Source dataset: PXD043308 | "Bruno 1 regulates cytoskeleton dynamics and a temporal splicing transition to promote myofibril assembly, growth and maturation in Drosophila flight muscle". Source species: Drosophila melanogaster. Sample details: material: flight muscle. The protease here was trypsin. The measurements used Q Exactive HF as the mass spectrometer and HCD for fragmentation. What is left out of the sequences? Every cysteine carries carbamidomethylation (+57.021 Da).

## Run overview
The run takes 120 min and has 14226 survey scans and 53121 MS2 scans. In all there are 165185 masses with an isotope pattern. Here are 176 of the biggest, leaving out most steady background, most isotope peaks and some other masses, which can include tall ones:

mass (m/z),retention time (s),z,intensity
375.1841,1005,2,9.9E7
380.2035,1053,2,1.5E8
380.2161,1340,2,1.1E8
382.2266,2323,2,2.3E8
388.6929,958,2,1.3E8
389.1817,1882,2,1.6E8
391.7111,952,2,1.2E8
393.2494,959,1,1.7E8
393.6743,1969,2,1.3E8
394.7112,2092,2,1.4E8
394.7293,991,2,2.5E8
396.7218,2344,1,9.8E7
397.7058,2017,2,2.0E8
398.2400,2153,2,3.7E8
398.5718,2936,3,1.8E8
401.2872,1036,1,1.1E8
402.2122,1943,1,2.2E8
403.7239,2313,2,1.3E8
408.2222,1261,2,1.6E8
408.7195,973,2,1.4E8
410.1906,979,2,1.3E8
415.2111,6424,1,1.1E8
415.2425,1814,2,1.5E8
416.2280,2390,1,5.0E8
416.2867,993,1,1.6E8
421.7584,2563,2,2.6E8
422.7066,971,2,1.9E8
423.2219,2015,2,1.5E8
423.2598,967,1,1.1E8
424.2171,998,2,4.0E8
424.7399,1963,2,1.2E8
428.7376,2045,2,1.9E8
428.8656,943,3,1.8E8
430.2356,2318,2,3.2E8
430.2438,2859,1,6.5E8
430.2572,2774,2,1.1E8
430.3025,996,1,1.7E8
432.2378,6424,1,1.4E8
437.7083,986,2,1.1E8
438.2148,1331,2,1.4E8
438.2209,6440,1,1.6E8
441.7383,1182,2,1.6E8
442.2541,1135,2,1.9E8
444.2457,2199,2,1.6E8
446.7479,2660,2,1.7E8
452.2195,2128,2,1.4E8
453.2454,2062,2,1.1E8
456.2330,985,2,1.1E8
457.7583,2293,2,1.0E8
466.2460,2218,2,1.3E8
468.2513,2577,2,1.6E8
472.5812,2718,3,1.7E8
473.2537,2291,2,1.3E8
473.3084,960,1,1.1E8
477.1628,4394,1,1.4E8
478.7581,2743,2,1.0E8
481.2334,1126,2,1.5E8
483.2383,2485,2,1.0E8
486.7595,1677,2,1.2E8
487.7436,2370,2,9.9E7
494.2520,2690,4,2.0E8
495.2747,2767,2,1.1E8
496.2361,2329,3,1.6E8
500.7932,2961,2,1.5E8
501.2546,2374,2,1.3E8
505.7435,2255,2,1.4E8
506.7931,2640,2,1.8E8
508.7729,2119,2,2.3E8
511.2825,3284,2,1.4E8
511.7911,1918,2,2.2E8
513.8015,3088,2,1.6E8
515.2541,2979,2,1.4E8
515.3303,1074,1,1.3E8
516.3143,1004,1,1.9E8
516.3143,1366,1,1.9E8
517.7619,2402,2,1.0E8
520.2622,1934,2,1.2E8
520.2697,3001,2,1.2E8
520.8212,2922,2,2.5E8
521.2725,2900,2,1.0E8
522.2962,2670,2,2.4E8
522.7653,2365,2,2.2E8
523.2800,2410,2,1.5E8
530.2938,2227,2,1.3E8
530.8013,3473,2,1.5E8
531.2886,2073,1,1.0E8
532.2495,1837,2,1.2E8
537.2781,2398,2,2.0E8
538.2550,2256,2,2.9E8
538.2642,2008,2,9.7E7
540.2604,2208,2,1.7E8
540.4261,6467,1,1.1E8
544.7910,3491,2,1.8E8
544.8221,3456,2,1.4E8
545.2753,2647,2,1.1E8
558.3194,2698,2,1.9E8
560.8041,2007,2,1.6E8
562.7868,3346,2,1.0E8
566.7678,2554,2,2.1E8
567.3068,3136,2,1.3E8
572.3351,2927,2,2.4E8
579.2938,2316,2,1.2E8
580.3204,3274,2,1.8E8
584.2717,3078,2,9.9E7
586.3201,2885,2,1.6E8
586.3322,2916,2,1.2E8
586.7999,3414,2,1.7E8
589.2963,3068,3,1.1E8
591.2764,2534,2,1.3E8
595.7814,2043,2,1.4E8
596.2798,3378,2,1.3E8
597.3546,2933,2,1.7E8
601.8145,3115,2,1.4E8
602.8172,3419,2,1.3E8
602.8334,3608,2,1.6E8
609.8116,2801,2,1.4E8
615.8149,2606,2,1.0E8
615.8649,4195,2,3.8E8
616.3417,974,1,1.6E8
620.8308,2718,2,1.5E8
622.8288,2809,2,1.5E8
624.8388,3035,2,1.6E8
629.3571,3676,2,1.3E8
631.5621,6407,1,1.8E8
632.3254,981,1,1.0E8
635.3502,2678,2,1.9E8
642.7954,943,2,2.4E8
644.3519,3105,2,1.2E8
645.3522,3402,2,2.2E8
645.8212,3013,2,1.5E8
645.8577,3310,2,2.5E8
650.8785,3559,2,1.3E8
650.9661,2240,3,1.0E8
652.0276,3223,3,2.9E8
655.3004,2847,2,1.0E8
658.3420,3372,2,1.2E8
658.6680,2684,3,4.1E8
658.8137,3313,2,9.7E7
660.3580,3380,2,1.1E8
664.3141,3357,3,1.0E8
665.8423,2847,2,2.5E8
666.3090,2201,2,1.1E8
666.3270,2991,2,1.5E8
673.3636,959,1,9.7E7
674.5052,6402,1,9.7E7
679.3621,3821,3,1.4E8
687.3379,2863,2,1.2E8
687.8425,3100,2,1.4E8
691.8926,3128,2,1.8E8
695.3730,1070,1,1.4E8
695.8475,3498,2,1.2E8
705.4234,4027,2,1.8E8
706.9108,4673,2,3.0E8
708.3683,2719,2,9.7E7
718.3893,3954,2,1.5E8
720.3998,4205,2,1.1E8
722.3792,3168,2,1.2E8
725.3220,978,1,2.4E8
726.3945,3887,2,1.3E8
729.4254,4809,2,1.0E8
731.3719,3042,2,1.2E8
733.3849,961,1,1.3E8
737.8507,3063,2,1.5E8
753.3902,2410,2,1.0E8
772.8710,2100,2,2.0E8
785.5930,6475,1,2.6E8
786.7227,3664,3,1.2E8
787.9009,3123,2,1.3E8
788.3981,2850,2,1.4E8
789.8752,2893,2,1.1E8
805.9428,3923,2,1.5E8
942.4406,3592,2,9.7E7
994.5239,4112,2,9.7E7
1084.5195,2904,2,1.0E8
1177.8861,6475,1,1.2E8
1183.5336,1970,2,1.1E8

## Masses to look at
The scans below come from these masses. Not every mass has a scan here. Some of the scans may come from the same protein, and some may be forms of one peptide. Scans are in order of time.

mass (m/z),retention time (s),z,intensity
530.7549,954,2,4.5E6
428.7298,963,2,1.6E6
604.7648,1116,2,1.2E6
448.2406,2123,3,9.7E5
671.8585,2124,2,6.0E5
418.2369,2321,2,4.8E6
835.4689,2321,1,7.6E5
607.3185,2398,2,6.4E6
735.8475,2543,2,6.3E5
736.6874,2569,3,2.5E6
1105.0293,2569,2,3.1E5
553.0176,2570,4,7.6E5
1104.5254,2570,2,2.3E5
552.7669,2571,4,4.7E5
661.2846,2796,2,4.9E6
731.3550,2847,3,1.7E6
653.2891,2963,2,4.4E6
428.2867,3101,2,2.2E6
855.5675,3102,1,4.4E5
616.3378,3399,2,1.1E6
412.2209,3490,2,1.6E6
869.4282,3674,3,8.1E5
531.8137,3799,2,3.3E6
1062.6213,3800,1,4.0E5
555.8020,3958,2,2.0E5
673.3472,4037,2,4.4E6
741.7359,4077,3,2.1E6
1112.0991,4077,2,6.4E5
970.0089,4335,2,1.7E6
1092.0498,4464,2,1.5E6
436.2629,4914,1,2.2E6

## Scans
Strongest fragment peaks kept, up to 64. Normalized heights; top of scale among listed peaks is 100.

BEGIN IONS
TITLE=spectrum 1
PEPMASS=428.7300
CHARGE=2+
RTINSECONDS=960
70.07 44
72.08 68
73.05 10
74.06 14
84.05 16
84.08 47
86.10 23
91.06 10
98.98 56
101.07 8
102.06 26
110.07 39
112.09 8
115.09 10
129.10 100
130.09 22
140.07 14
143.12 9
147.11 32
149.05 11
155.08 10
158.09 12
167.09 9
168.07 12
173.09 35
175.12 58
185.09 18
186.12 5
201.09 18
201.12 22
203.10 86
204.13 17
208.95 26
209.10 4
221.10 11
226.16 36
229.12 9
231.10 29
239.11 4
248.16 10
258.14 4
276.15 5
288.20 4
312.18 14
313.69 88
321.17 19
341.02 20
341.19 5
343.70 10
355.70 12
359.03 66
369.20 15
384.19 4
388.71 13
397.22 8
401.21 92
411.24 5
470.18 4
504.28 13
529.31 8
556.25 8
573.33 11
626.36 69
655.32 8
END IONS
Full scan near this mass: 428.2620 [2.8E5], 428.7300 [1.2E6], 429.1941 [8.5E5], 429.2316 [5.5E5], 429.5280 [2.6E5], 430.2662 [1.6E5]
Proposed peptide: TEPKPER
Confidence: 0.95
Peaks accounted for: {"175.12": "y1", "401.21": "y3", "529.31": "y4", "626.36": "y5", "313.69": "y5++", "231.10": "b2", "158.09": "y1-NH3", "384.19": "y3-NH3", "369.20": "y6-H2O++", "74.06": "a1", "203.10": "a2", "70.07": "imm(P)", "84.05": "imm(E-H2O)", "84.08": "imm(K-NH3)", "102.06": "imm(E)", "112.09": "imm(R-NH3)"}

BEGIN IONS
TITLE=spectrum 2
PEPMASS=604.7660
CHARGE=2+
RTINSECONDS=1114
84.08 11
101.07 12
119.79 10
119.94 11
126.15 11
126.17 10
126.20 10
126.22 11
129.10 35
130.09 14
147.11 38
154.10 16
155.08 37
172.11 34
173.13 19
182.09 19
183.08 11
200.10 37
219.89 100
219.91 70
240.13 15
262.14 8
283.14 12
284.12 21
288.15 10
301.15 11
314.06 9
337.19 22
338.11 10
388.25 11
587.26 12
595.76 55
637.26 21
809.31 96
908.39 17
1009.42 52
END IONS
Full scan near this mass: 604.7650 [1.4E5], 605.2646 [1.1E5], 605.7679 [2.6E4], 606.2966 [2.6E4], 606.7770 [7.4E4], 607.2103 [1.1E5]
Proposed peptide: QATVGDCNTDK
Confidence: 0.99
Peaks accounted for: {"147.11": "y1", "262.14": "y2", "637.26": "y5", "809.31": "y7", "908.39": "y8", "1009.42": "y9", "200.10": "b2", "301.15": "b3", "129.10": "y1-H2O", "130.09": "y1-NH3", "182.09": "b2-H2O", "183.08": "b2-NH3", "283.14": "b3-H2O", "284.12": "b3-NH3", "101.07": "a1", "172.11": "a2", "595.76": "parent-H2O++", "84.08": "imm(K-NH3)"}

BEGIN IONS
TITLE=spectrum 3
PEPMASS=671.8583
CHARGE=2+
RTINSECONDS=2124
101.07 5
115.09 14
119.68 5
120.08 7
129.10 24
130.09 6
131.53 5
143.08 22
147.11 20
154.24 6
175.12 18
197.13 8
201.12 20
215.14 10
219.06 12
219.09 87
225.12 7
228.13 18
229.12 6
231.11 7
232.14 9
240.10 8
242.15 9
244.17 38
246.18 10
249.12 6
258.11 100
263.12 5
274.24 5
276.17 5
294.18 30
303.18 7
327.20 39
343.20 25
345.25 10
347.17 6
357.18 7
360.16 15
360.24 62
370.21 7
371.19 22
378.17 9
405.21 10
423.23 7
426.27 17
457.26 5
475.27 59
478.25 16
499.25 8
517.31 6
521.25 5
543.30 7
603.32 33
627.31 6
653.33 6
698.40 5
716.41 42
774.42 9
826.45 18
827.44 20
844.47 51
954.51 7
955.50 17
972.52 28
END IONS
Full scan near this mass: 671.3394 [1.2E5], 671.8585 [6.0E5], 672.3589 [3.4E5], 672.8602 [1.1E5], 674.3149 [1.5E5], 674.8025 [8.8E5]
Proposed peptide: AADLQQLQN[Deamidated]GRK
Confidence: 0.99
Peaks accounted for: {"147.11": "y1", "360.24": "y3", "475.27": "y4", "603.32": "y5", "716.41": "y6", "844.47": "y7", "972.52": "y8", "543.30": "y9++", "143.08": "b2", "258.11": "b3", "371.19": "b4", "499.25": "b5", "627.31": "b6", "129.10": "y1-H2O", "130.09": "y1-NH3", "457.26": "y4-H2O", "827.44": "y7-NH3", "955.50": "y8-NH3", "478.25": "y8-NH3++", "240.10": "b3-H2O", "115.09": "a2", "343.20": "a4", "201.12": "int(DL-CO)", "229.12": "int(DL)", "242.15": "int(LQ)", "357.18": "int(DLQ)", "370.21": "int(LQQ)", "101.07": "imm(Q)"}

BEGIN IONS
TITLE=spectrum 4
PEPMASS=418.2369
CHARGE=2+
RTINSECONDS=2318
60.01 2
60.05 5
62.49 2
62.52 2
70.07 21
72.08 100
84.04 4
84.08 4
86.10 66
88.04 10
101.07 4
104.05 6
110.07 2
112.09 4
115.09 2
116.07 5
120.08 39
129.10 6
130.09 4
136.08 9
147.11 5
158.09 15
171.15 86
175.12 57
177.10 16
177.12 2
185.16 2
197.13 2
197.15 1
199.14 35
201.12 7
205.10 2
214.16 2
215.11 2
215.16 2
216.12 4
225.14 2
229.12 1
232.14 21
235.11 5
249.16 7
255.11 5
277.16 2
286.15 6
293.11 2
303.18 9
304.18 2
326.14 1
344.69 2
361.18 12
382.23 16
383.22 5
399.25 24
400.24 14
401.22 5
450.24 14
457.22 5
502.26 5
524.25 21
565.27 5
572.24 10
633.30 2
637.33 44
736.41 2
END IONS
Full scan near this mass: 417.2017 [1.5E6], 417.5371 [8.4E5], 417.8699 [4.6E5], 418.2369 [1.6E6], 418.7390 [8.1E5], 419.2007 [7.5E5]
Proposed peptide: VVLYEGR
Confidence: 0.99
Peaks accounted for: {"175.12": "y1", "232.14": "y2", "361.18": "y3", "524.25": "y4", "637.33": "y5", "199.14": "b2", "158.09": "y1-NH3", "215.11": "y2-NH3", "171.15": "a2", "249.16": "int(LY-CO)", "277.16": "int(LY)", "293.11": "int(YE)", "72.08": "imm(V)", "84.04": "imm(E-H2O)", "86.10": "imm(L/I)", "112.09": "imm(R-NH3)", "136.08": "imm(Y)"}

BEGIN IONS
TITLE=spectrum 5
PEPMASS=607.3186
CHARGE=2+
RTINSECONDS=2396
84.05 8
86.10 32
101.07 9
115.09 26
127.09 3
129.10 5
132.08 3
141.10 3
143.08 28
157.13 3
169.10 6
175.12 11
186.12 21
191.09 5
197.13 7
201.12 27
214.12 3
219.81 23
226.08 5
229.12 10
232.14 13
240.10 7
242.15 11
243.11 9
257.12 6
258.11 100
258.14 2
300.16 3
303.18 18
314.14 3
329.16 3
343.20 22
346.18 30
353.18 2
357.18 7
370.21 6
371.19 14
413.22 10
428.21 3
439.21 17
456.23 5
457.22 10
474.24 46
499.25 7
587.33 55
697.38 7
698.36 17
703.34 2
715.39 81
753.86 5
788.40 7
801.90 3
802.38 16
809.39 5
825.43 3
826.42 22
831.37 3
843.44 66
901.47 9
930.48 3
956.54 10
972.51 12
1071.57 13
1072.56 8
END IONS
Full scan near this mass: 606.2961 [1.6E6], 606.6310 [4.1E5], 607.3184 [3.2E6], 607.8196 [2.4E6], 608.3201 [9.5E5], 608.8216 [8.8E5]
Against scan 3, the neutral mass is about 129.08 Da lighter. Shared peaks include that scan's b2, b3, b4 and b5. Moved by the same mass: that scan's y4 to 346.18 (y3 here), y5 to 474.24 (y4 here), y6 to 587.33 (y5 here), y7 to 715.39 (y6 here), y8 to 843.44 (y7 here).
Proposed peptide: AADLQQLQNGR
Confidence: 0.99
Peaks accounted for: {"175.12": "y1", "232.14": "y2", "346.18": "y3", "474.24": "y4", "587.33": "y5", "715.39": "y6", "843.44": "y7", "956.54": "y8", "143.08": "b2", "258.11": "b3", "371.19": "b4", "499.25": "b5", "329.16": "y3-NH3", "456.23": "y4-H2O", "457.22": "y4-NH3", "698.36": "y6-NH3", "826.42": "y7-NH3", "240.10": "b3-H2O", "353.18": "b4-H2O", "115.09": "a2", "343.20": "a4", "201.12": "int(DL-CO)", "229.12": "int(DL)", "242.15": "int(LQ)", "243.11": "int(QN)", "257.12": "int(QQ)", "300.16": "int(ADL)", "357.18": "int(DLQ)", "370.21": "int(LQQ)", "428.21": "int(ADLQ)", "84.05": "imm(Q-NH3)", "86.10": "imm(L/I)", "101.07": "imm(Q)"}

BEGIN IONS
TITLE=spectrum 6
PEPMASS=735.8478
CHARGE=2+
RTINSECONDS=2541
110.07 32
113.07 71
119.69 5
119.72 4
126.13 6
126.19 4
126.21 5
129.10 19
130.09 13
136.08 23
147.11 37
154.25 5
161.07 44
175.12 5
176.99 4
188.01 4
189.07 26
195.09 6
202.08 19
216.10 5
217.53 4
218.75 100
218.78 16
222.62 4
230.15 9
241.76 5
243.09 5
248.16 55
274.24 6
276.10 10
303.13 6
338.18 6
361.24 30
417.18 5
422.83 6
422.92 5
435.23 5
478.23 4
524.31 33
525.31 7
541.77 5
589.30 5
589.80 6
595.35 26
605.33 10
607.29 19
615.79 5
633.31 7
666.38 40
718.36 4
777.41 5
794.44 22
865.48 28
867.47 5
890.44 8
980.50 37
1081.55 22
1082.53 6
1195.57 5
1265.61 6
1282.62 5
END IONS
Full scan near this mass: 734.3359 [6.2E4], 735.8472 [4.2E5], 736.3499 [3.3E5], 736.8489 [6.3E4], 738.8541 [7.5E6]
Proposed peptide: GMSNTDAQAAYITK
Confidence: 0.99
Peaks accounted for: {"147.11": "y1", "248.16": "y2", "361.24": "y3", "524.31": "y4", "595.35": "y5", "666.38": "y6", "794.44": "y7", "865.48": "y8", "980.50": "y9", "1081.55": "y10", "1282.62": "y12", "189.07": "b2", "276.10": "b3", "129.10": "y1-H2O", "130.09": "y1-NH3", "230.15": "y2-H2O", "777.41": "y7-NH3", "589.30": "y11-H2O++", "1265.61": "y12-NH3", "633.31": "y12-NH3++", "161.07": "a2", "202.08": "int(SN)", "216.10": "int(NT)", "303.13": "int(SNT)", "136.08": "imm(Y)", "589.80": "y11-H2O++ M+1"}

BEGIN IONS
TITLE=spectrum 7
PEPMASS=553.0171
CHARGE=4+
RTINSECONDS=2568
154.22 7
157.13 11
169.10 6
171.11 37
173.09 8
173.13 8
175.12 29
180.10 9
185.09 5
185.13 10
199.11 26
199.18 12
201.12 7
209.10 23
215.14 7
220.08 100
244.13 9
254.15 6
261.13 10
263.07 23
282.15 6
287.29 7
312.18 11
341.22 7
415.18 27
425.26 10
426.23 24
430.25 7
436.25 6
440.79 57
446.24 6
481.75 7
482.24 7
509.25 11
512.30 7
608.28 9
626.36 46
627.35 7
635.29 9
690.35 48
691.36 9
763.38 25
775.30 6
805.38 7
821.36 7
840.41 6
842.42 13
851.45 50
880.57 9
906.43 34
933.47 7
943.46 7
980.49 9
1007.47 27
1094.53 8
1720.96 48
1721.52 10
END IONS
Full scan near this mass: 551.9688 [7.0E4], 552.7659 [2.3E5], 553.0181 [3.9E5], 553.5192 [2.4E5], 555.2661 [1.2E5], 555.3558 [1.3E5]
Proposed peptide: AHTQSTIDM[Oxidation]LNEPQNSLHR via the M+1 peak
Confidence: 0.98
Peaks accounted for: {"175.12": "y1", "312.18": "y2", "425.26": "y3", "512.30": "y4", "851.45": "y7", "426.23": "y7++", "980.49": "y8", "1094.53": "y9", "842.42": "y14++", "209.10": "b2", "481.75": "y8-H2O++", "482.24": "y8-NH3++", "608.28": "b6-H2O"}

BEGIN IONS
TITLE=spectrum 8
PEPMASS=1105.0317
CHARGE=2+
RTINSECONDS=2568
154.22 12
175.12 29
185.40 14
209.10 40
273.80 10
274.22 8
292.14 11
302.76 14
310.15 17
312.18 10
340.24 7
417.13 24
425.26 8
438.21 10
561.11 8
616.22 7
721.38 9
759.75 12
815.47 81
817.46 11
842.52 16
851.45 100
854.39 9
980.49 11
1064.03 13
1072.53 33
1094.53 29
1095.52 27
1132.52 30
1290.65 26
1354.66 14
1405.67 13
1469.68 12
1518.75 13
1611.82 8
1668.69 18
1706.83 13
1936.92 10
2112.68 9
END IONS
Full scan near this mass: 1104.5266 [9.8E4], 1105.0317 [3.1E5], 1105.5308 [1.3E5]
Proposed peptide: AHTQSTIDM[Oxidation]LNEPQNSLHR via the M+1 peak
Confidence: 0.99
Peaks accounted for: {"175.12": "y1", "312.18": "y2", "425.26": "y3", "851.45": "y7", "980.49": "y8", "1094.53": "y9", "1354.66": "y11", "1469.68": "y12", "209.10": "b2", "310.15": "b3", "438.21": "b4", "854.39": "b8", "292.14": "b3-H2O", "721.38": "b7-H2O", "1072.53": "parent-CH4SO++", "1095.52": "parent-H2O++"}

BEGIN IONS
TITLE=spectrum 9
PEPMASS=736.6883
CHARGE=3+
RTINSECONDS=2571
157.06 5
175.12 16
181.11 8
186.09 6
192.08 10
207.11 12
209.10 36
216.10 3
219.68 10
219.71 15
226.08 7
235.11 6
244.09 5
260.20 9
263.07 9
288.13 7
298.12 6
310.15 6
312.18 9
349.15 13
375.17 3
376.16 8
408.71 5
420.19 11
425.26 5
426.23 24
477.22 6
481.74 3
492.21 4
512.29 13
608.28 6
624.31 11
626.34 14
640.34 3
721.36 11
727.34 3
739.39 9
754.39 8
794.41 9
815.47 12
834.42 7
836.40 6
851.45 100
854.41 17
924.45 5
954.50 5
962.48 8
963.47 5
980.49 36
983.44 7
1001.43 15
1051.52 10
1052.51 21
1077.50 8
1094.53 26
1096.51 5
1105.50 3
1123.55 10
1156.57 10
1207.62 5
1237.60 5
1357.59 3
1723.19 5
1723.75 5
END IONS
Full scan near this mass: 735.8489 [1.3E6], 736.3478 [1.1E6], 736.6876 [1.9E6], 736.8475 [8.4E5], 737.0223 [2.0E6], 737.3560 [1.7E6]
Proposed peptide: AHTQSTIDM[Oxidation]LNEPQNSLHR
Confidence: 0.99
Peaks accounted for: {"175.12": "y1", "312.18": "y2", "425.26": "y3", "512.29": "y4", "626.34": "y5", "754.39": "y6", "851.45": "y7", "426.23": "y7++", "980.49": "y8", "1094.53": "y9", "1207.62": "y10", "209.10": "b2", "310.15": "b3", "739.39": "b7", "854.41": "b8", "1001.43": "b9", "1357.59": "b12", "834.42": "y7-NH3", "962.48": "y8-H2O", "963.47": "y8-NH3", "481.74": "y8-H2O++", "1077.50": "y9-NH3", "420.19": "b4-H2O", "608.28": "b6-H2O", "721.36": "b7-H2O", "836.40": "b8-H2O", "983.44": "b9-H2O", "492.21": "b9-H2O++", "1096.51": "b10-H2O", "181.11": "a2", "216.10": "int(QS)", "226.08": "int(NE-H2O)", "244.09": "int(NE)", "263.07": "int(DM[Oxidation])", "375.17": "int(M[Oxidation]LN)"}

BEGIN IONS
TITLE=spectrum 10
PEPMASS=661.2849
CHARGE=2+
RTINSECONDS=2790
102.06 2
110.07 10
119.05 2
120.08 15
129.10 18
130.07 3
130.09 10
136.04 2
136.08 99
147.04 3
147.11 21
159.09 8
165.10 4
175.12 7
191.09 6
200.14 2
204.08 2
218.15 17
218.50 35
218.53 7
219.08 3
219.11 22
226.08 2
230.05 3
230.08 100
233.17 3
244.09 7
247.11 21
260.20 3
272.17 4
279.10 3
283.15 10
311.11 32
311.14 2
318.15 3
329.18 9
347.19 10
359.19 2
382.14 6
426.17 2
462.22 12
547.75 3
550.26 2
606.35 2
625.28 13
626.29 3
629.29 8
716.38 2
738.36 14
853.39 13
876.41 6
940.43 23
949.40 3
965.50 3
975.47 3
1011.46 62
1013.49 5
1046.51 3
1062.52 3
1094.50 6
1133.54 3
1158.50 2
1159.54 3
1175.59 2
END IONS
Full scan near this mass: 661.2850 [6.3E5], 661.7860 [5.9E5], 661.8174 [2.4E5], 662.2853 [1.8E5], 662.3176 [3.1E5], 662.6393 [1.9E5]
Proposed peptide: YM[Oxidation]ASDLYDEAK
Confidence: 0.99
Peaks accounted for: {"147.11": "y1", "218.15": "y2", "347.19": "y3", "462.22": "y4", "625.28": "y5", "738.36": "y6", "853.39": "y7", "940.43": "y8", "1011.46": "y9", "1158.50": "y10", "311.11": "b2", "382.14": "b3", "129.10": "y1-H2O", "130.09": "y1-NH3", "200.14": "y2-H2O", "329.18": "y3-H2O", "1094.50": "y10-CH4SO", "247.11": "b2-CH4SO", "629.29": "parent-CH4SO++", "191.09": "int(M[Oxidation]A-CO)", "219.08": "int(M[Oxidation]A)", "279.10": "int(YD)", "102.06": "imm(E)", "136.08": "imm(Y)"}

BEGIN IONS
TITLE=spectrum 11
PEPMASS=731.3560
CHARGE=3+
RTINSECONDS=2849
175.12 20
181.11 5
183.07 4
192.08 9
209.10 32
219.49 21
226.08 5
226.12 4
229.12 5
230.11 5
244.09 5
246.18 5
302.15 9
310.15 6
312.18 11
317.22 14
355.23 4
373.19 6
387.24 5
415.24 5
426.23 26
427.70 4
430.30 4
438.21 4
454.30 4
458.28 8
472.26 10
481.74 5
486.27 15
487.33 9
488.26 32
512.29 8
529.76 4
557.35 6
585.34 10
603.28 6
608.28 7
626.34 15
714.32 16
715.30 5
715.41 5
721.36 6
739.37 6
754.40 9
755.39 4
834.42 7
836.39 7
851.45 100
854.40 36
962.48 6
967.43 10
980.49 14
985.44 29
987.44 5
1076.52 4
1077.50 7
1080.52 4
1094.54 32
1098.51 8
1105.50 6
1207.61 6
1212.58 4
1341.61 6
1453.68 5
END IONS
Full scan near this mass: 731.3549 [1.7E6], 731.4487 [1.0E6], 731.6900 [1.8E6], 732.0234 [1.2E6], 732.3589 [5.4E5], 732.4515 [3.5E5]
Against scan 9, the neutral mass is about 16.00 Da lighter. The peaks in common include scan 9's y4, y5, y6, y7, y7++, y8, y9 and y10. Shifted by that mass: scan 9's b9 to 985.44, b12 to 1341.61.
Proposed peptide: AHTQSTIDMLNEPQNSLHR
Confidence: 0.99
Peaks accounted for: {"175.12": "y1", "312.18": "y2", "512.29": "y4", "626.34": "y5", "754.40": "y6", "851.45": "y7", "426.23": "y7++", "980.49": "y8", "1094.54": "y9", "1207.61": "y10", "1453.68": "y12", "209.10": "b2", "310.15": "b3", "438.21": "b4", "739.37": "b7", "854.40": "b8", "427.70": "b8++", "985.44": "b9", "1212.58": "b11", "1341.61": "b12", "962.48": "y8-H2O", "481.74": "y8-H2O++", "1076.52": "y9-H2O", "1077.50": "y9-NH3", "608.28": "b6-H2O", "721.36": "b7-H2O", "836.39": "b8-H2O", "967.43": "b9-H2O", "1080.52": "b10-H2O", "181.11": "a2", "226.08": "int(NE-H2O)", "226.12": "int(PQ)", "229.12": "int(ID)", "230.11": "int(TQ)", "244.09": "int(NE)"}

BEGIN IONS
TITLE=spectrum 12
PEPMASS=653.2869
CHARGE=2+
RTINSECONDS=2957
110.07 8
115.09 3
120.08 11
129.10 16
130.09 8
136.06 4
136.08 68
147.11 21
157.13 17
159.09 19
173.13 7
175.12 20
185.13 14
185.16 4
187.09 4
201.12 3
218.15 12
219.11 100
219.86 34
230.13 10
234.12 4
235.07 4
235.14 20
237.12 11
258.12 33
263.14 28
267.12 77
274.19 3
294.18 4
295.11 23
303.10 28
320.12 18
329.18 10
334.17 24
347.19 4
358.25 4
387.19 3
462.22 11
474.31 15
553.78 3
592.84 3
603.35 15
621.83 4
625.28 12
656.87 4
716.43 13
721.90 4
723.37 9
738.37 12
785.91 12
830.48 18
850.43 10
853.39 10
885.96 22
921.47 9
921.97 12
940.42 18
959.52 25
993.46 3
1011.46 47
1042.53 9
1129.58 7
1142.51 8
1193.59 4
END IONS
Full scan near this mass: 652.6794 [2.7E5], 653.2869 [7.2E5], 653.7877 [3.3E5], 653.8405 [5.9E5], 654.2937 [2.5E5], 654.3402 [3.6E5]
Against scan 10, this peptide measures about 16.00 Da lighter. Shared peaks include that scan's y2, y3, y4, y5, y6, y7, y8 and y9. Shifted by that mass: scan 10's b2 to 295.11, y10 to 1142.51.
Proposed peptide: YMASDLYDEAK
Confidence: 0.99
Peaks accounted for: {"147.11": "y1", "218.15": "y2", "347.19": "y3", "462.22": "y4", "625.28": "y5", "738.37": "y6", "853.39": "y7", "940.42": "y8", "1011.46": "y9", "1142.51": "y10", "295.11": "b2", "129.10": "y1-H2O", "130.09": "y1-NH3", "201.12": "y2-NH3", "329.18": "y3-H2O", "993.46": "y9-H2O", "267.12": "a2", "387.19": "int(ASDL)", "136.08": "imm(Y)"}
Likely co-fragmented peptide: ISM[Oxidation]ENLETVVR (2+, m/z 653.84): y1 175.12, y2 274.19, y4 474.31, y5 603.35, y6 716.43, y7 830.48, y8 959.52

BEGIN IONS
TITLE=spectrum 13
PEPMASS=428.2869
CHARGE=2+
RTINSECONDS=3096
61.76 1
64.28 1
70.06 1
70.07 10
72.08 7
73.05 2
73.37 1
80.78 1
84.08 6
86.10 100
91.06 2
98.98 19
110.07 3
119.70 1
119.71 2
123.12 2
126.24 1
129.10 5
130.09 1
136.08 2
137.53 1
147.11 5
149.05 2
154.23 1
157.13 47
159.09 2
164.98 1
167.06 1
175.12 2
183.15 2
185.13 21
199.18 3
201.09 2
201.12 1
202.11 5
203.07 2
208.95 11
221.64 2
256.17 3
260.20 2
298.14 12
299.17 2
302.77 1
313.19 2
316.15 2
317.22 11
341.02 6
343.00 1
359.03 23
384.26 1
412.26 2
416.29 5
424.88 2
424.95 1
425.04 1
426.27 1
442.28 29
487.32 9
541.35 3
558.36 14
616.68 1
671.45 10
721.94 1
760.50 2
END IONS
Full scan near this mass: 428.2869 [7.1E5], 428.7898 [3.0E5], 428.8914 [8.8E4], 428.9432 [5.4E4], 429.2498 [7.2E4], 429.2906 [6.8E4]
Proposed peptide: ALIAAVGLK
Confidence: 0.99
Peaks accounted for: {"147.11": "y1", "260.20": "y2", "317.22": "y3", "416.29": "y4", "487.32": "y5", "558.36": "y6", "671.45": "y7", "185.13": "b2", "129.10": "y1-H2O", "130.09": "y1-NH3", "157.13": "a2", "256.17": "int(IAA)", "299.17": "int(AAVG)", "72.08": "imm(V)", "84.08": "imm(K-NH3)", "86.10": "imm(L/I)"}

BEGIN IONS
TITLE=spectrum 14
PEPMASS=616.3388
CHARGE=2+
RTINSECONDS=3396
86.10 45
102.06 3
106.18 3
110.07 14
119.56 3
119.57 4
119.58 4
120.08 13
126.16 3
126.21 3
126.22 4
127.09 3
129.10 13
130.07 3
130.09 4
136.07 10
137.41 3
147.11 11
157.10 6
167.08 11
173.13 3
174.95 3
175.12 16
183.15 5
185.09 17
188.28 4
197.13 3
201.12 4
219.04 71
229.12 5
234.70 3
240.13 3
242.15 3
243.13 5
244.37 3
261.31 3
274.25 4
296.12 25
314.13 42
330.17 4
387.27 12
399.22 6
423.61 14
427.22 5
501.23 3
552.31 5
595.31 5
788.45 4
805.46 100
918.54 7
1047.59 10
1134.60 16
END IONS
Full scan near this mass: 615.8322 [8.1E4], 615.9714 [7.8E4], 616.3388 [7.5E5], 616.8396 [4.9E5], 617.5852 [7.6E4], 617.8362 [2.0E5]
Proposed peptide: PSELPIYGSLR
Confidence: 0.99
Peaks accounted for: {"175.12": "y1", "595.31": "y5", "805.46": "y7", "918.54": "y8", "1047.59": "y9", "1134.60": "y10", "185.09": "b2", "314.13": "b3", "427.22": "b4", "167.08": "b2-H2O", "296.12": "b3-H2O", "157.10": "a2", "399.22": "a4", "173.13": "int(SL-CO)", "201.12": "int(SL)", "243.13": "int(EL)", "330.17": "int(SEL)", "86.10": "imm(L/I)", "102.06": "imm(E)", "136.07": "imm(Y)"}

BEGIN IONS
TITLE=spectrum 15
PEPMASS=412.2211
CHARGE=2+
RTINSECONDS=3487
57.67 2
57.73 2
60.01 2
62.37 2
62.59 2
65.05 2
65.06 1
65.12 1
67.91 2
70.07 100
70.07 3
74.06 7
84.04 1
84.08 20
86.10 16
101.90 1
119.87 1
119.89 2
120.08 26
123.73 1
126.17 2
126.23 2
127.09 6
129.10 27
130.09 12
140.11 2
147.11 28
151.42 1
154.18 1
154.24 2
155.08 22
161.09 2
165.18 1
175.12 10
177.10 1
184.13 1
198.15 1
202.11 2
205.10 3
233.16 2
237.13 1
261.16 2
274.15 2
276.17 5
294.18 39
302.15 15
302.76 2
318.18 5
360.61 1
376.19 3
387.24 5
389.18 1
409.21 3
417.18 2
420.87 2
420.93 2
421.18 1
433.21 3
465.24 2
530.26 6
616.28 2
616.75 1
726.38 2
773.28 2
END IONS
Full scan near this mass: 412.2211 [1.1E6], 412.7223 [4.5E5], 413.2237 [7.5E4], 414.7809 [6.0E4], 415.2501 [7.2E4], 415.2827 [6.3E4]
Proposed peptide: PGFLDFK
Confidence: 0.95
Peaks accounted for: {"147.11": "y1", "294.18": "y2", "409.21": "y3", "726.38": "y6", "155.08": "b2", "302.15": "b3", "530.26": "b5", "129.10": "y1-H2O", "130.09": "y1-NH3", "276.17": "y2-H2O", "127.09": "a2", "274.15": "a3", "177.10": "int(GF-CO)", "205.10": "int(GF)", "233.16": "int(FL-CO)", "261.16": "int(FL)", "318.18": "int(GFL)", "376.19": "int(FLD)", "433.21": "int(GFLD)", "70.07": "imm(P)", "84.08": "imm(K-NH3)", "86.10": "imm(L/I)", "120.08": "imm(F)"}

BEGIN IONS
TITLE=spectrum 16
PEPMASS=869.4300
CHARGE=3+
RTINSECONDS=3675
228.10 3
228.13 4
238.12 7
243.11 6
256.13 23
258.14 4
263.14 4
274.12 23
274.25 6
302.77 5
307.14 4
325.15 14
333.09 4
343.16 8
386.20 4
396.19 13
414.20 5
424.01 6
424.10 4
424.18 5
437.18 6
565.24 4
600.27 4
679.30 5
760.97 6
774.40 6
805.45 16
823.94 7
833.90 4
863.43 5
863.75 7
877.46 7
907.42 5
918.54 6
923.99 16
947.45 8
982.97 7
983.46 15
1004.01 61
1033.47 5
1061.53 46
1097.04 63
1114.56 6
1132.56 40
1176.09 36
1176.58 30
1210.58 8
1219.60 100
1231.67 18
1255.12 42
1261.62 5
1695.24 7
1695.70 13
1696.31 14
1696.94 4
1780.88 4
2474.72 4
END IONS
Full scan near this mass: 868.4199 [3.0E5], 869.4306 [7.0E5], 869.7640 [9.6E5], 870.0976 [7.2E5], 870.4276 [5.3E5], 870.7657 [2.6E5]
Proposed peptide: PASSAADCSLVCRPSELPIYGSLR
Confidence: 0.99
Peaks accounted for: {"805.45": "y7", "918.54": "y8", "1231.67": "y11", "774.40": "y13++", "823.94": "y14++", "923.99": "y16++", "1004.01": "y17++", "1061.53": "y18++", "1097.04": "y19++", "1132.56": "y20++", "1176.09": "y21++", "1219.60": "y22++", "1255.12": "y23++", "256.13": "b3", "343.16": "b4", "414.20": "b5", "600.27": "b7", "1210.58": "y22-H2O++", "238.12": "b3-H2O", "325.15": "b4-H2O", "396.19": "b5-H2O", "679.30": "b13-H2O++", "228.13": "a3", "386.20": "a5", "863.43": "parent-H2O+++", "863.75": "parent-NH3+++", "258.14": "int(GSL)"}

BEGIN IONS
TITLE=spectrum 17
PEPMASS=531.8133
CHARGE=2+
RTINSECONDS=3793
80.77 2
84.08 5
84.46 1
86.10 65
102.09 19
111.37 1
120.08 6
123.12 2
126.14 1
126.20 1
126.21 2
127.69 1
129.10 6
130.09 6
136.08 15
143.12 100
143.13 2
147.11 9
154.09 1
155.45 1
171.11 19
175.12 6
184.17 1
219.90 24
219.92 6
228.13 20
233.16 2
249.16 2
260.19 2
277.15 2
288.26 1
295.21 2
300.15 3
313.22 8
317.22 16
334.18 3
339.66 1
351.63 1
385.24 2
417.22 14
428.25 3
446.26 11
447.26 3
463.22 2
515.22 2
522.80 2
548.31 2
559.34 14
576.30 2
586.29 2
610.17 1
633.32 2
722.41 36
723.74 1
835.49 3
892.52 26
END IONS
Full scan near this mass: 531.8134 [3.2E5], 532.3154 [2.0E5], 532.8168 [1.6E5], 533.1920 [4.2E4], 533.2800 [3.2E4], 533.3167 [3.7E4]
Proposed peptide: GLGIYLEGLK
Confidence: 0.99
Peaks accounted for: {"147.11": "y1", "260.19": "y2", "317.22": "y3", "446.26": "y4", "559.34": "y5", "722.41": "y6", "835.49": "y7", "892.52": "y8", "171.11": "b2", "228.13": "b3", "129.10": "y1-H2O", "130.09": "y1-NH3", "428.25": "y4-H2O", "143.12": "a2", "249.16": "int(IY-CO)", "277.15": "int(IY)", "300.15": "int(LEG)", "334.18": "int(GIY)", "447.26": "int(LGIY)", "463.22": "int(YLEG)", "84.08": "imm(K-NH3)", "86.10": "imm(L/I)", "136.08": "imm(Y)"}

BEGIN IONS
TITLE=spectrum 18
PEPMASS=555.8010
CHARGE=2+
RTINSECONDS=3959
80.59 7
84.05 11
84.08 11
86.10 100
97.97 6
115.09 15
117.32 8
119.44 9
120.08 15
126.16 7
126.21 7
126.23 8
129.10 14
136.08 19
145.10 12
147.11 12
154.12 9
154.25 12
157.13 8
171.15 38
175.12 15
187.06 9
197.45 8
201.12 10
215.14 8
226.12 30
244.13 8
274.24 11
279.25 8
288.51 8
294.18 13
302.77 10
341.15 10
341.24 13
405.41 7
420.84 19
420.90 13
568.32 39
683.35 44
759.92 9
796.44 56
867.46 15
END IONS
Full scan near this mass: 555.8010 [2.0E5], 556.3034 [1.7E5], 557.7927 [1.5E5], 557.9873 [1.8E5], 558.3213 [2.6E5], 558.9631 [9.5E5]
Proposed peptide: AATALDFVFR
Confidence: 0.99
Peaks accounted for: {"175.12": "y1", "568.32": "y4", "683.35": "y5", "796.44": "y6", "867.46": "y7", "244.13": "b3", "226.12": "b3-H2O", "115.09": "a2", "86.10": "imm(L/I)", "120.08": "imm(F)"}

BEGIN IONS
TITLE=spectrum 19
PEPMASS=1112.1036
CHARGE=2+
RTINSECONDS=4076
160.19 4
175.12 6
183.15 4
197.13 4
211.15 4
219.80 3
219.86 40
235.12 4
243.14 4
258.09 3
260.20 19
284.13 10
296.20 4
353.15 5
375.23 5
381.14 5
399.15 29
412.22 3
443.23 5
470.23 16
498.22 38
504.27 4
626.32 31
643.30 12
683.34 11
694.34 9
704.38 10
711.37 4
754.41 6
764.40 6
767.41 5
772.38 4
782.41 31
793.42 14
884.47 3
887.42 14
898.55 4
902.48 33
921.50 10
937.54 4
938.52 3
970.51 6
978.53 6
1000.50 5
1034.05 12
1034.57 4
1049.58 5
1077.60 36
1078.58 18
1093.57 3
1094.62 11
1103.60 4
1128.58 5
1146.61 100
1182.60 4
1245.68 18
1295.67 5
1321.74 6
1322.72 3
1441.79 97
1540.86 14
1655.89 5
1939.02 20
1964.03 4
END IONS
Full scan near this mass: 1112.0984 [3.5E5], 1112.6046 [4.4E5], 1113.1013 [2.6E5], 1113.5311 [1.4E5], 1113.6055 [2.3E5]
Proposed peptide: GVKPGEDVPVVPFPTSLEDLK
Confidence: 0.99
Peaks accounted for: {"260.20": "y2", "375.23": "y3", "504.27": "y4", "704.38": "y6", "902.48": "y8", "1146.61": "y10", "1245.68": "y11", "1441.79": "y13", "1540.86": "y14", "1655.89": "y15", "1939.02": "y18", "1034.05": "y19++", "683.34": "b7", "782.41": "b8", "978.53": "b10", "1077.60": "b11", "884.47": "y8-H2O", "1128.58": "y10-H2O", "764.40": "b8-H2O", "754.41": "a8", "197.13": "int(VP)", "284.13": "int(PGE)", "296.20": "int(VPV)", "399.15": "int(PGED)", "412.22": "int(KPGE)", "443.23": "int(PFPT)", "498.22": "int(PGEDV)"}

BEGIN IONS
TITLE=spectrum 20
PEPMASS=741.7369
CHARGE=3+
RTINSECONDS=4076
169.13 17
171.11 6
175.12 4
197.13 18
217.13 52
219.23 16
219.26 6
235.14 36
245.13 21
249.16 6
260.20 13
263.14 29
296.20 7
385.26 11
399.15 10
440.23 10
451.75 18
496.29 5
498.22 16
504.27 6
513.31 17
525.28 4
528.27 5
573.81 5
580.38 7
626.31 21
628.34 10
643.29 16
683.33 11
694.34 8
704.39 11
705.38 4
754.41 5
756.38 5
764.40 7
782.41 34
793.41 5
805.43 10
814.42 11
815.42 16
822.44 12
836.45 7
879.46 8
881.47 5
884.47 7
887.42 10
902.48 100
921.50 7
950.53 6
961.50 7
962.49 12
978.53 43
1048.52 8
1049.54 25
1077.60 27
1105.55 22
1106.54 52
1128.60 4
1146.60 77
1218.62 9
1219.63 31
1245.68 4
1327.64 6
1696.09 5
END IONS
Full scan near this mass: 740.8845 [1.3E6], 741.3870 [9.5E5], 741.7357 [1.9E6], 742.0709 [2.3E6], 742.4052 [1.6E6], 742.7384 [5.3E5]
Same neutral mass as scan 19, at another charge and at about the same time. Recurring here: scan 19's b10, b11, y2, y4, y6, y8, y10 and y11.
Proposed peptide: GVKPGEDVPVVPFPTSLEDLK
Confidence: 0.99
Peaks accounted for: {"260.20": "y2", "504.27": "y4", "704.39": "y6", "805.43": "y7", "902.48": "y8", "451.75": "y8++", "1049.54": "y9", "525.28": "y9++", "1146.60": "y10", "573.81": "y10++", "1245.68": "y11", "683.33": "b7", "782.41": "b8", "879.46": "b9", "440.23": "b9++", "978.53": "b10", "1077.60": "b11", "884.47": "y8-H2O", "1128.60": "y10-H2O", "764.40": "b8-H2O", "961.50": "b10-NH3", "754.41": "a8", "950.53": "a10", "169.13": "int(VP-CO)", "197.13": "int(VP)", "217.13": "int(PF-CO)", "245.13": "int(PF)", "296.20": "int(VPV)", "399.15": "int(PGED)", "498.22": "int(PGEDV)", "528.27": "int(PTSLE)", "643.29": "int(PTSLED)"}

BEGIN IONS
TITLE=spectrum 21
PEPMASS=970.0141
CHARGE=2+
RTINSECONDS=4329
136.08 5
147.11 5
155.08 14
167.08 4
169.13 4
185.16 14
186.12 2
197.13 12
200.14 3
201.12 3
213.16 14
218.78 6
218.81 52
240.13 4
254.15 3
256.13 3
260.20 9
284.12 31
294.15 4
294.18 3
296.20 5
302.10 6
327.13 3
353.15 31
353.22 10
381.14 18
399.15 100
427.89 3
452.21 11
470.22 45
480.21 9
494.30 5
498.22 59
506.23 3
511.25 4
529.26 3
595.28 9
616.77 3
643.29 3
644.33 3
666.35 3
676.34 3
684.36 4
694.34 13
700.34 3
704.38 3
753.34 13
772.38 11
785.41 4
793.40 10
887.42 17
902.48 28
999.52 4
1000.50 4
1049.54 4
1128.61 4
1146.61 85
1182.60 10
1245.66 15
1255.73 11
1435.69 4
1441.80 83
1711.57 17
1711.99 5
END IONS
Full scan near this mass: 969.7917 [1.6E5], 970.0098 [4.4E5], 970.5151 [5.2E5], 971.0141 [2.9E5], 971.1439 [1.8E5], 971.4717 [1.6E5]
Relative to scan 20, the neutral mass is about 284.18 Da lighter. Shared peaks include that scan's y2, y6, y8, y9, y10 and y11. Moved by the same mass: that scan's b7 to 399.15 (b4 here), b8 to 498.22 (b5 here), b9 to 595.28 (b6 here), b10 to 694.34 (b7 here), b11 to 793.40 (b8 here).
Proposed peptide: PGEDVPVVPFPTSLEDLK
Confidence: 0.90
Peaks accounted for: {"147.11": "y1", "260.20": "y2", "704.38": "y6", "902.48": "y8", "1049.54": "y9", "1146.61": "y10", "1245.66": "y11", "1441.80": "y13", "155.08": "b2", "284.12": "b3", "399.15": "b4", "498.22": "b5", "595.28": "b6", "694.34": "b7", "793.40": "b8", "381.14": "b4-H2O", "480.21": "b5-H2O", "676.34": "b7-H2O", "256.13": "a3", "470.22": "a5", "169.13": "int(VP-CO)", "197.13": "int(VP)", "201.12": "int(SL)", "296.20": "int(VPV)", "302.10": "int(GED)"}

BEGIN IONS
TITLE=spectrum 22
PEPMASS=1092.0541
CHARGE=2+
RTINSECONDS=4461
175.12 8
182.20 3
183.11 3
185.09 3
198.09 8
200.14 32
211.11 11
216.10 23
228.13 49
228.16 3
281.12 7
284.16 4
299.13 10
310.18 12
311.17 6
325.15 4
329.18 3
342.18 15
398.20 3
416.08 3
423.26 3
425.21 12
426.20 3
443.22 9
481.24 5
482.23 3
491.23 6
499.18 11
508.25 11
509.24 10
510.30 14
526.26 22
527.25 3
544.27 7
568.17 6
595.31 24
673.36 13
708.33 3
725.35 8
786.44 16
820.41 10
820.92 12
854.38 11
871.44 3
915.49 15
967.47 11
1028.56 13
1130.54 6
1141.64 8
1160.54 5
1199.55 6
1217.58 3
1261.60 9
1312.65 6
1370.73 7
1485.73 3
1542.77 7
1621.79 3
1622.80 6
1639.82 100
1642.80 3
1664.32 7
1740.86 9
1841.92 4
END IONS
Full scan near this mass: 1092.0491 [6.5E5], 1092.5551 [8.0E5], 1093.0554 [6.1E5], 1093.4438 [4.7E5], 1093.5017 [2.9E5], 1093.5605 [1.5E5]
Proposed peptide: NLNTTPGDNDLLELYSLYK
Confidence: 0.90
Peaks accounted for: {"310.18": "y2", "423.26": "y3", "510.30": "y4", "673.36": "y5", "786.44": "y6", "915.49": "y7", "1028.56": "y8", "1141.64": "y9", "1370.73": "y11", "1485.73": "y12", "1542.77": "y13", "1639.82": "y14", "820.41": "y14++", "1740.86": "y15", "1841.92": "y16", "228.13": "b2", "342.18": "b3", "443.22": "b4", "544.27": "b5", "1621.79": "y14-H2O", "1622.80": "y14-NH3", "211.11": "b2-NH3", "325.15": "b3-NH3", "425.21": "b4-H2O", "426.20": "b4-NH3", "526.26": "b5-H2O", "527.25": "b5-NH3", "200.14": "a2", "198.09": "int(NT-H2O)", "216.10": "int(NT)", "311.17": "int(LNT-H2O)", "329.18": "int(LNT)", "499.18": "int(PGDND)"}

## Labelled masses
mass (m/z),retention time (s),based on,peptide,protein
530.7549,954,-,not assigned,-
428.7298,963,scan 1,TEPKPER,Mic26-27
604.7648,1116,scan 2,QATVGDCNTDK,Acbp1
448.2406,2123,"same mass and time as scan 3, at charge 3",AADLQQLQN[Deamidated]GRK,"Enoyl-CoA delta isomerase 1, mitochondrial (Q9VL68)"
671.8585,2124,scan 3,AADLQQLQN[Deamidated]GRK,"Enoyl-CoA delta isomerase 1, mitochondrial (Q9VL68)"
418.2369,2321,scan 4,VVLYEGR,Mic26-27
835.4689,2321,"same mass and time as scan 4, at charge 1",VVLYEGR,Mic26-27
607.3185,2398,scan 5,AADLQQLQNGR,"Enoyl-CoA delta isomerase 1, mitochondrial (Q9VL68)"
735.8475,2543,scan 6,GMSNTDAQAAYITK,Acbp1
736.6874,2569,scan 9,AHTQSTIDM[Oxidation]LNEPQNSLHR,Mic26-27
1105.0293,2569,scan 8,AHTQSTIDM[Oxidation]LNEPQNSLHR via the M+1 peak,Mic26-27
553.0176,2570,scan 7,AHTQSTIDM[Oxidation]LNEPQNSLHR via the M+1 peak,Mic26-27
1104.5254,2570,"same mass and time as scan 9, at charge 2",AHTQSTIDM[Oxidation]LNEPQNSLHR,Mic26-27
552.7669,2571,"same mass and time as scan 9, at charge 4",AHTQSTIDM[Oxidation]LNEPQNSLHR,Mic26-27
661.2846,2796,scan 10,YM[Oxidation]ASDLYDEAK,Mic26-27
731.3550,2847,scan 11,AHTQSTIDMLNEPQNSLHR,Mic26-27
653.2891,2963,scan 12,YMASDLYDEAK,Mic26-27
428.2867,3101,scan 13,ALIAAVGLK,Acbp1
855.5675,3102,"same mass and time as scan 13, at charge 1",ALIAAVGLK,Acbp1
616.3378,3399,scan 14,PSELPIYGSLR,Mic26-27
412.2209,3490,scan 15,PGFLDFK,Acbp1
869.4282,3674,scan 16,PASSAADCSLVCRPSELPIYGSLR,Mic26-27
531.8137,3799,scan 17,GLGIYLEGLK,"Enoyl-CoA delta isomerase 1, mitochondrial (Q9VL68)"
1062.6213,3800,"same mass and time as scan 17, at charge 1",GLGIYLEGLK,"Enoyl-CoA delta isomerase 1, mitochondrial (Q9VL68)"
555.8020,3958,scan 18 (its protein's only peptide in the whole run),AATALDFVFR,LpR1 (rests on one peptide)
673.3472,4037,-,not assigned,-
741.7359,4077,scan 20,GVKPGEDVPVVPFPTSLEDLK,Mic26-27
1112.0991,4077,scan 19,GVKPGEDVPVVPFPTSLEDLK,Mic26-27
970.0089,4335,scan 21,PGEDVPVVPFPTSLEDLK,Mic26-27
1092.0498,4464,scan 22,NLNTTPGDNDLLELYSLYK,Acbp1
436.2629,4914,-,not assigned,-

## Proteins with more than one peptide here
- Scans 1, 4, 7, 8, 9, 10, 11, 12, 14, 16, 19, 20 and 21: 8 peptides of MICOS complex subunit (Mic26-27, Q9VEY5). These scans cover residues 25-48, 50-56, 102-120, 169-175 and 187-218 of its 226 residues.
- Scans 2, 6, 13, 15 and 22: 5 peptides of Acyl-CoA binding protein 1, isoform A (Acbp1, Q9VLS4). These scans cover residues 16-52, 65-78 and 81-89 of its 90 residues.
- Scans 3, 5 and 17: 3 peptides of Enoyl-CoA delta isomerase 1, mitochondrial (Dmel\CG4598, Q9VL68). These scans cover residues 237-248 and 266-275 of its 281 residues.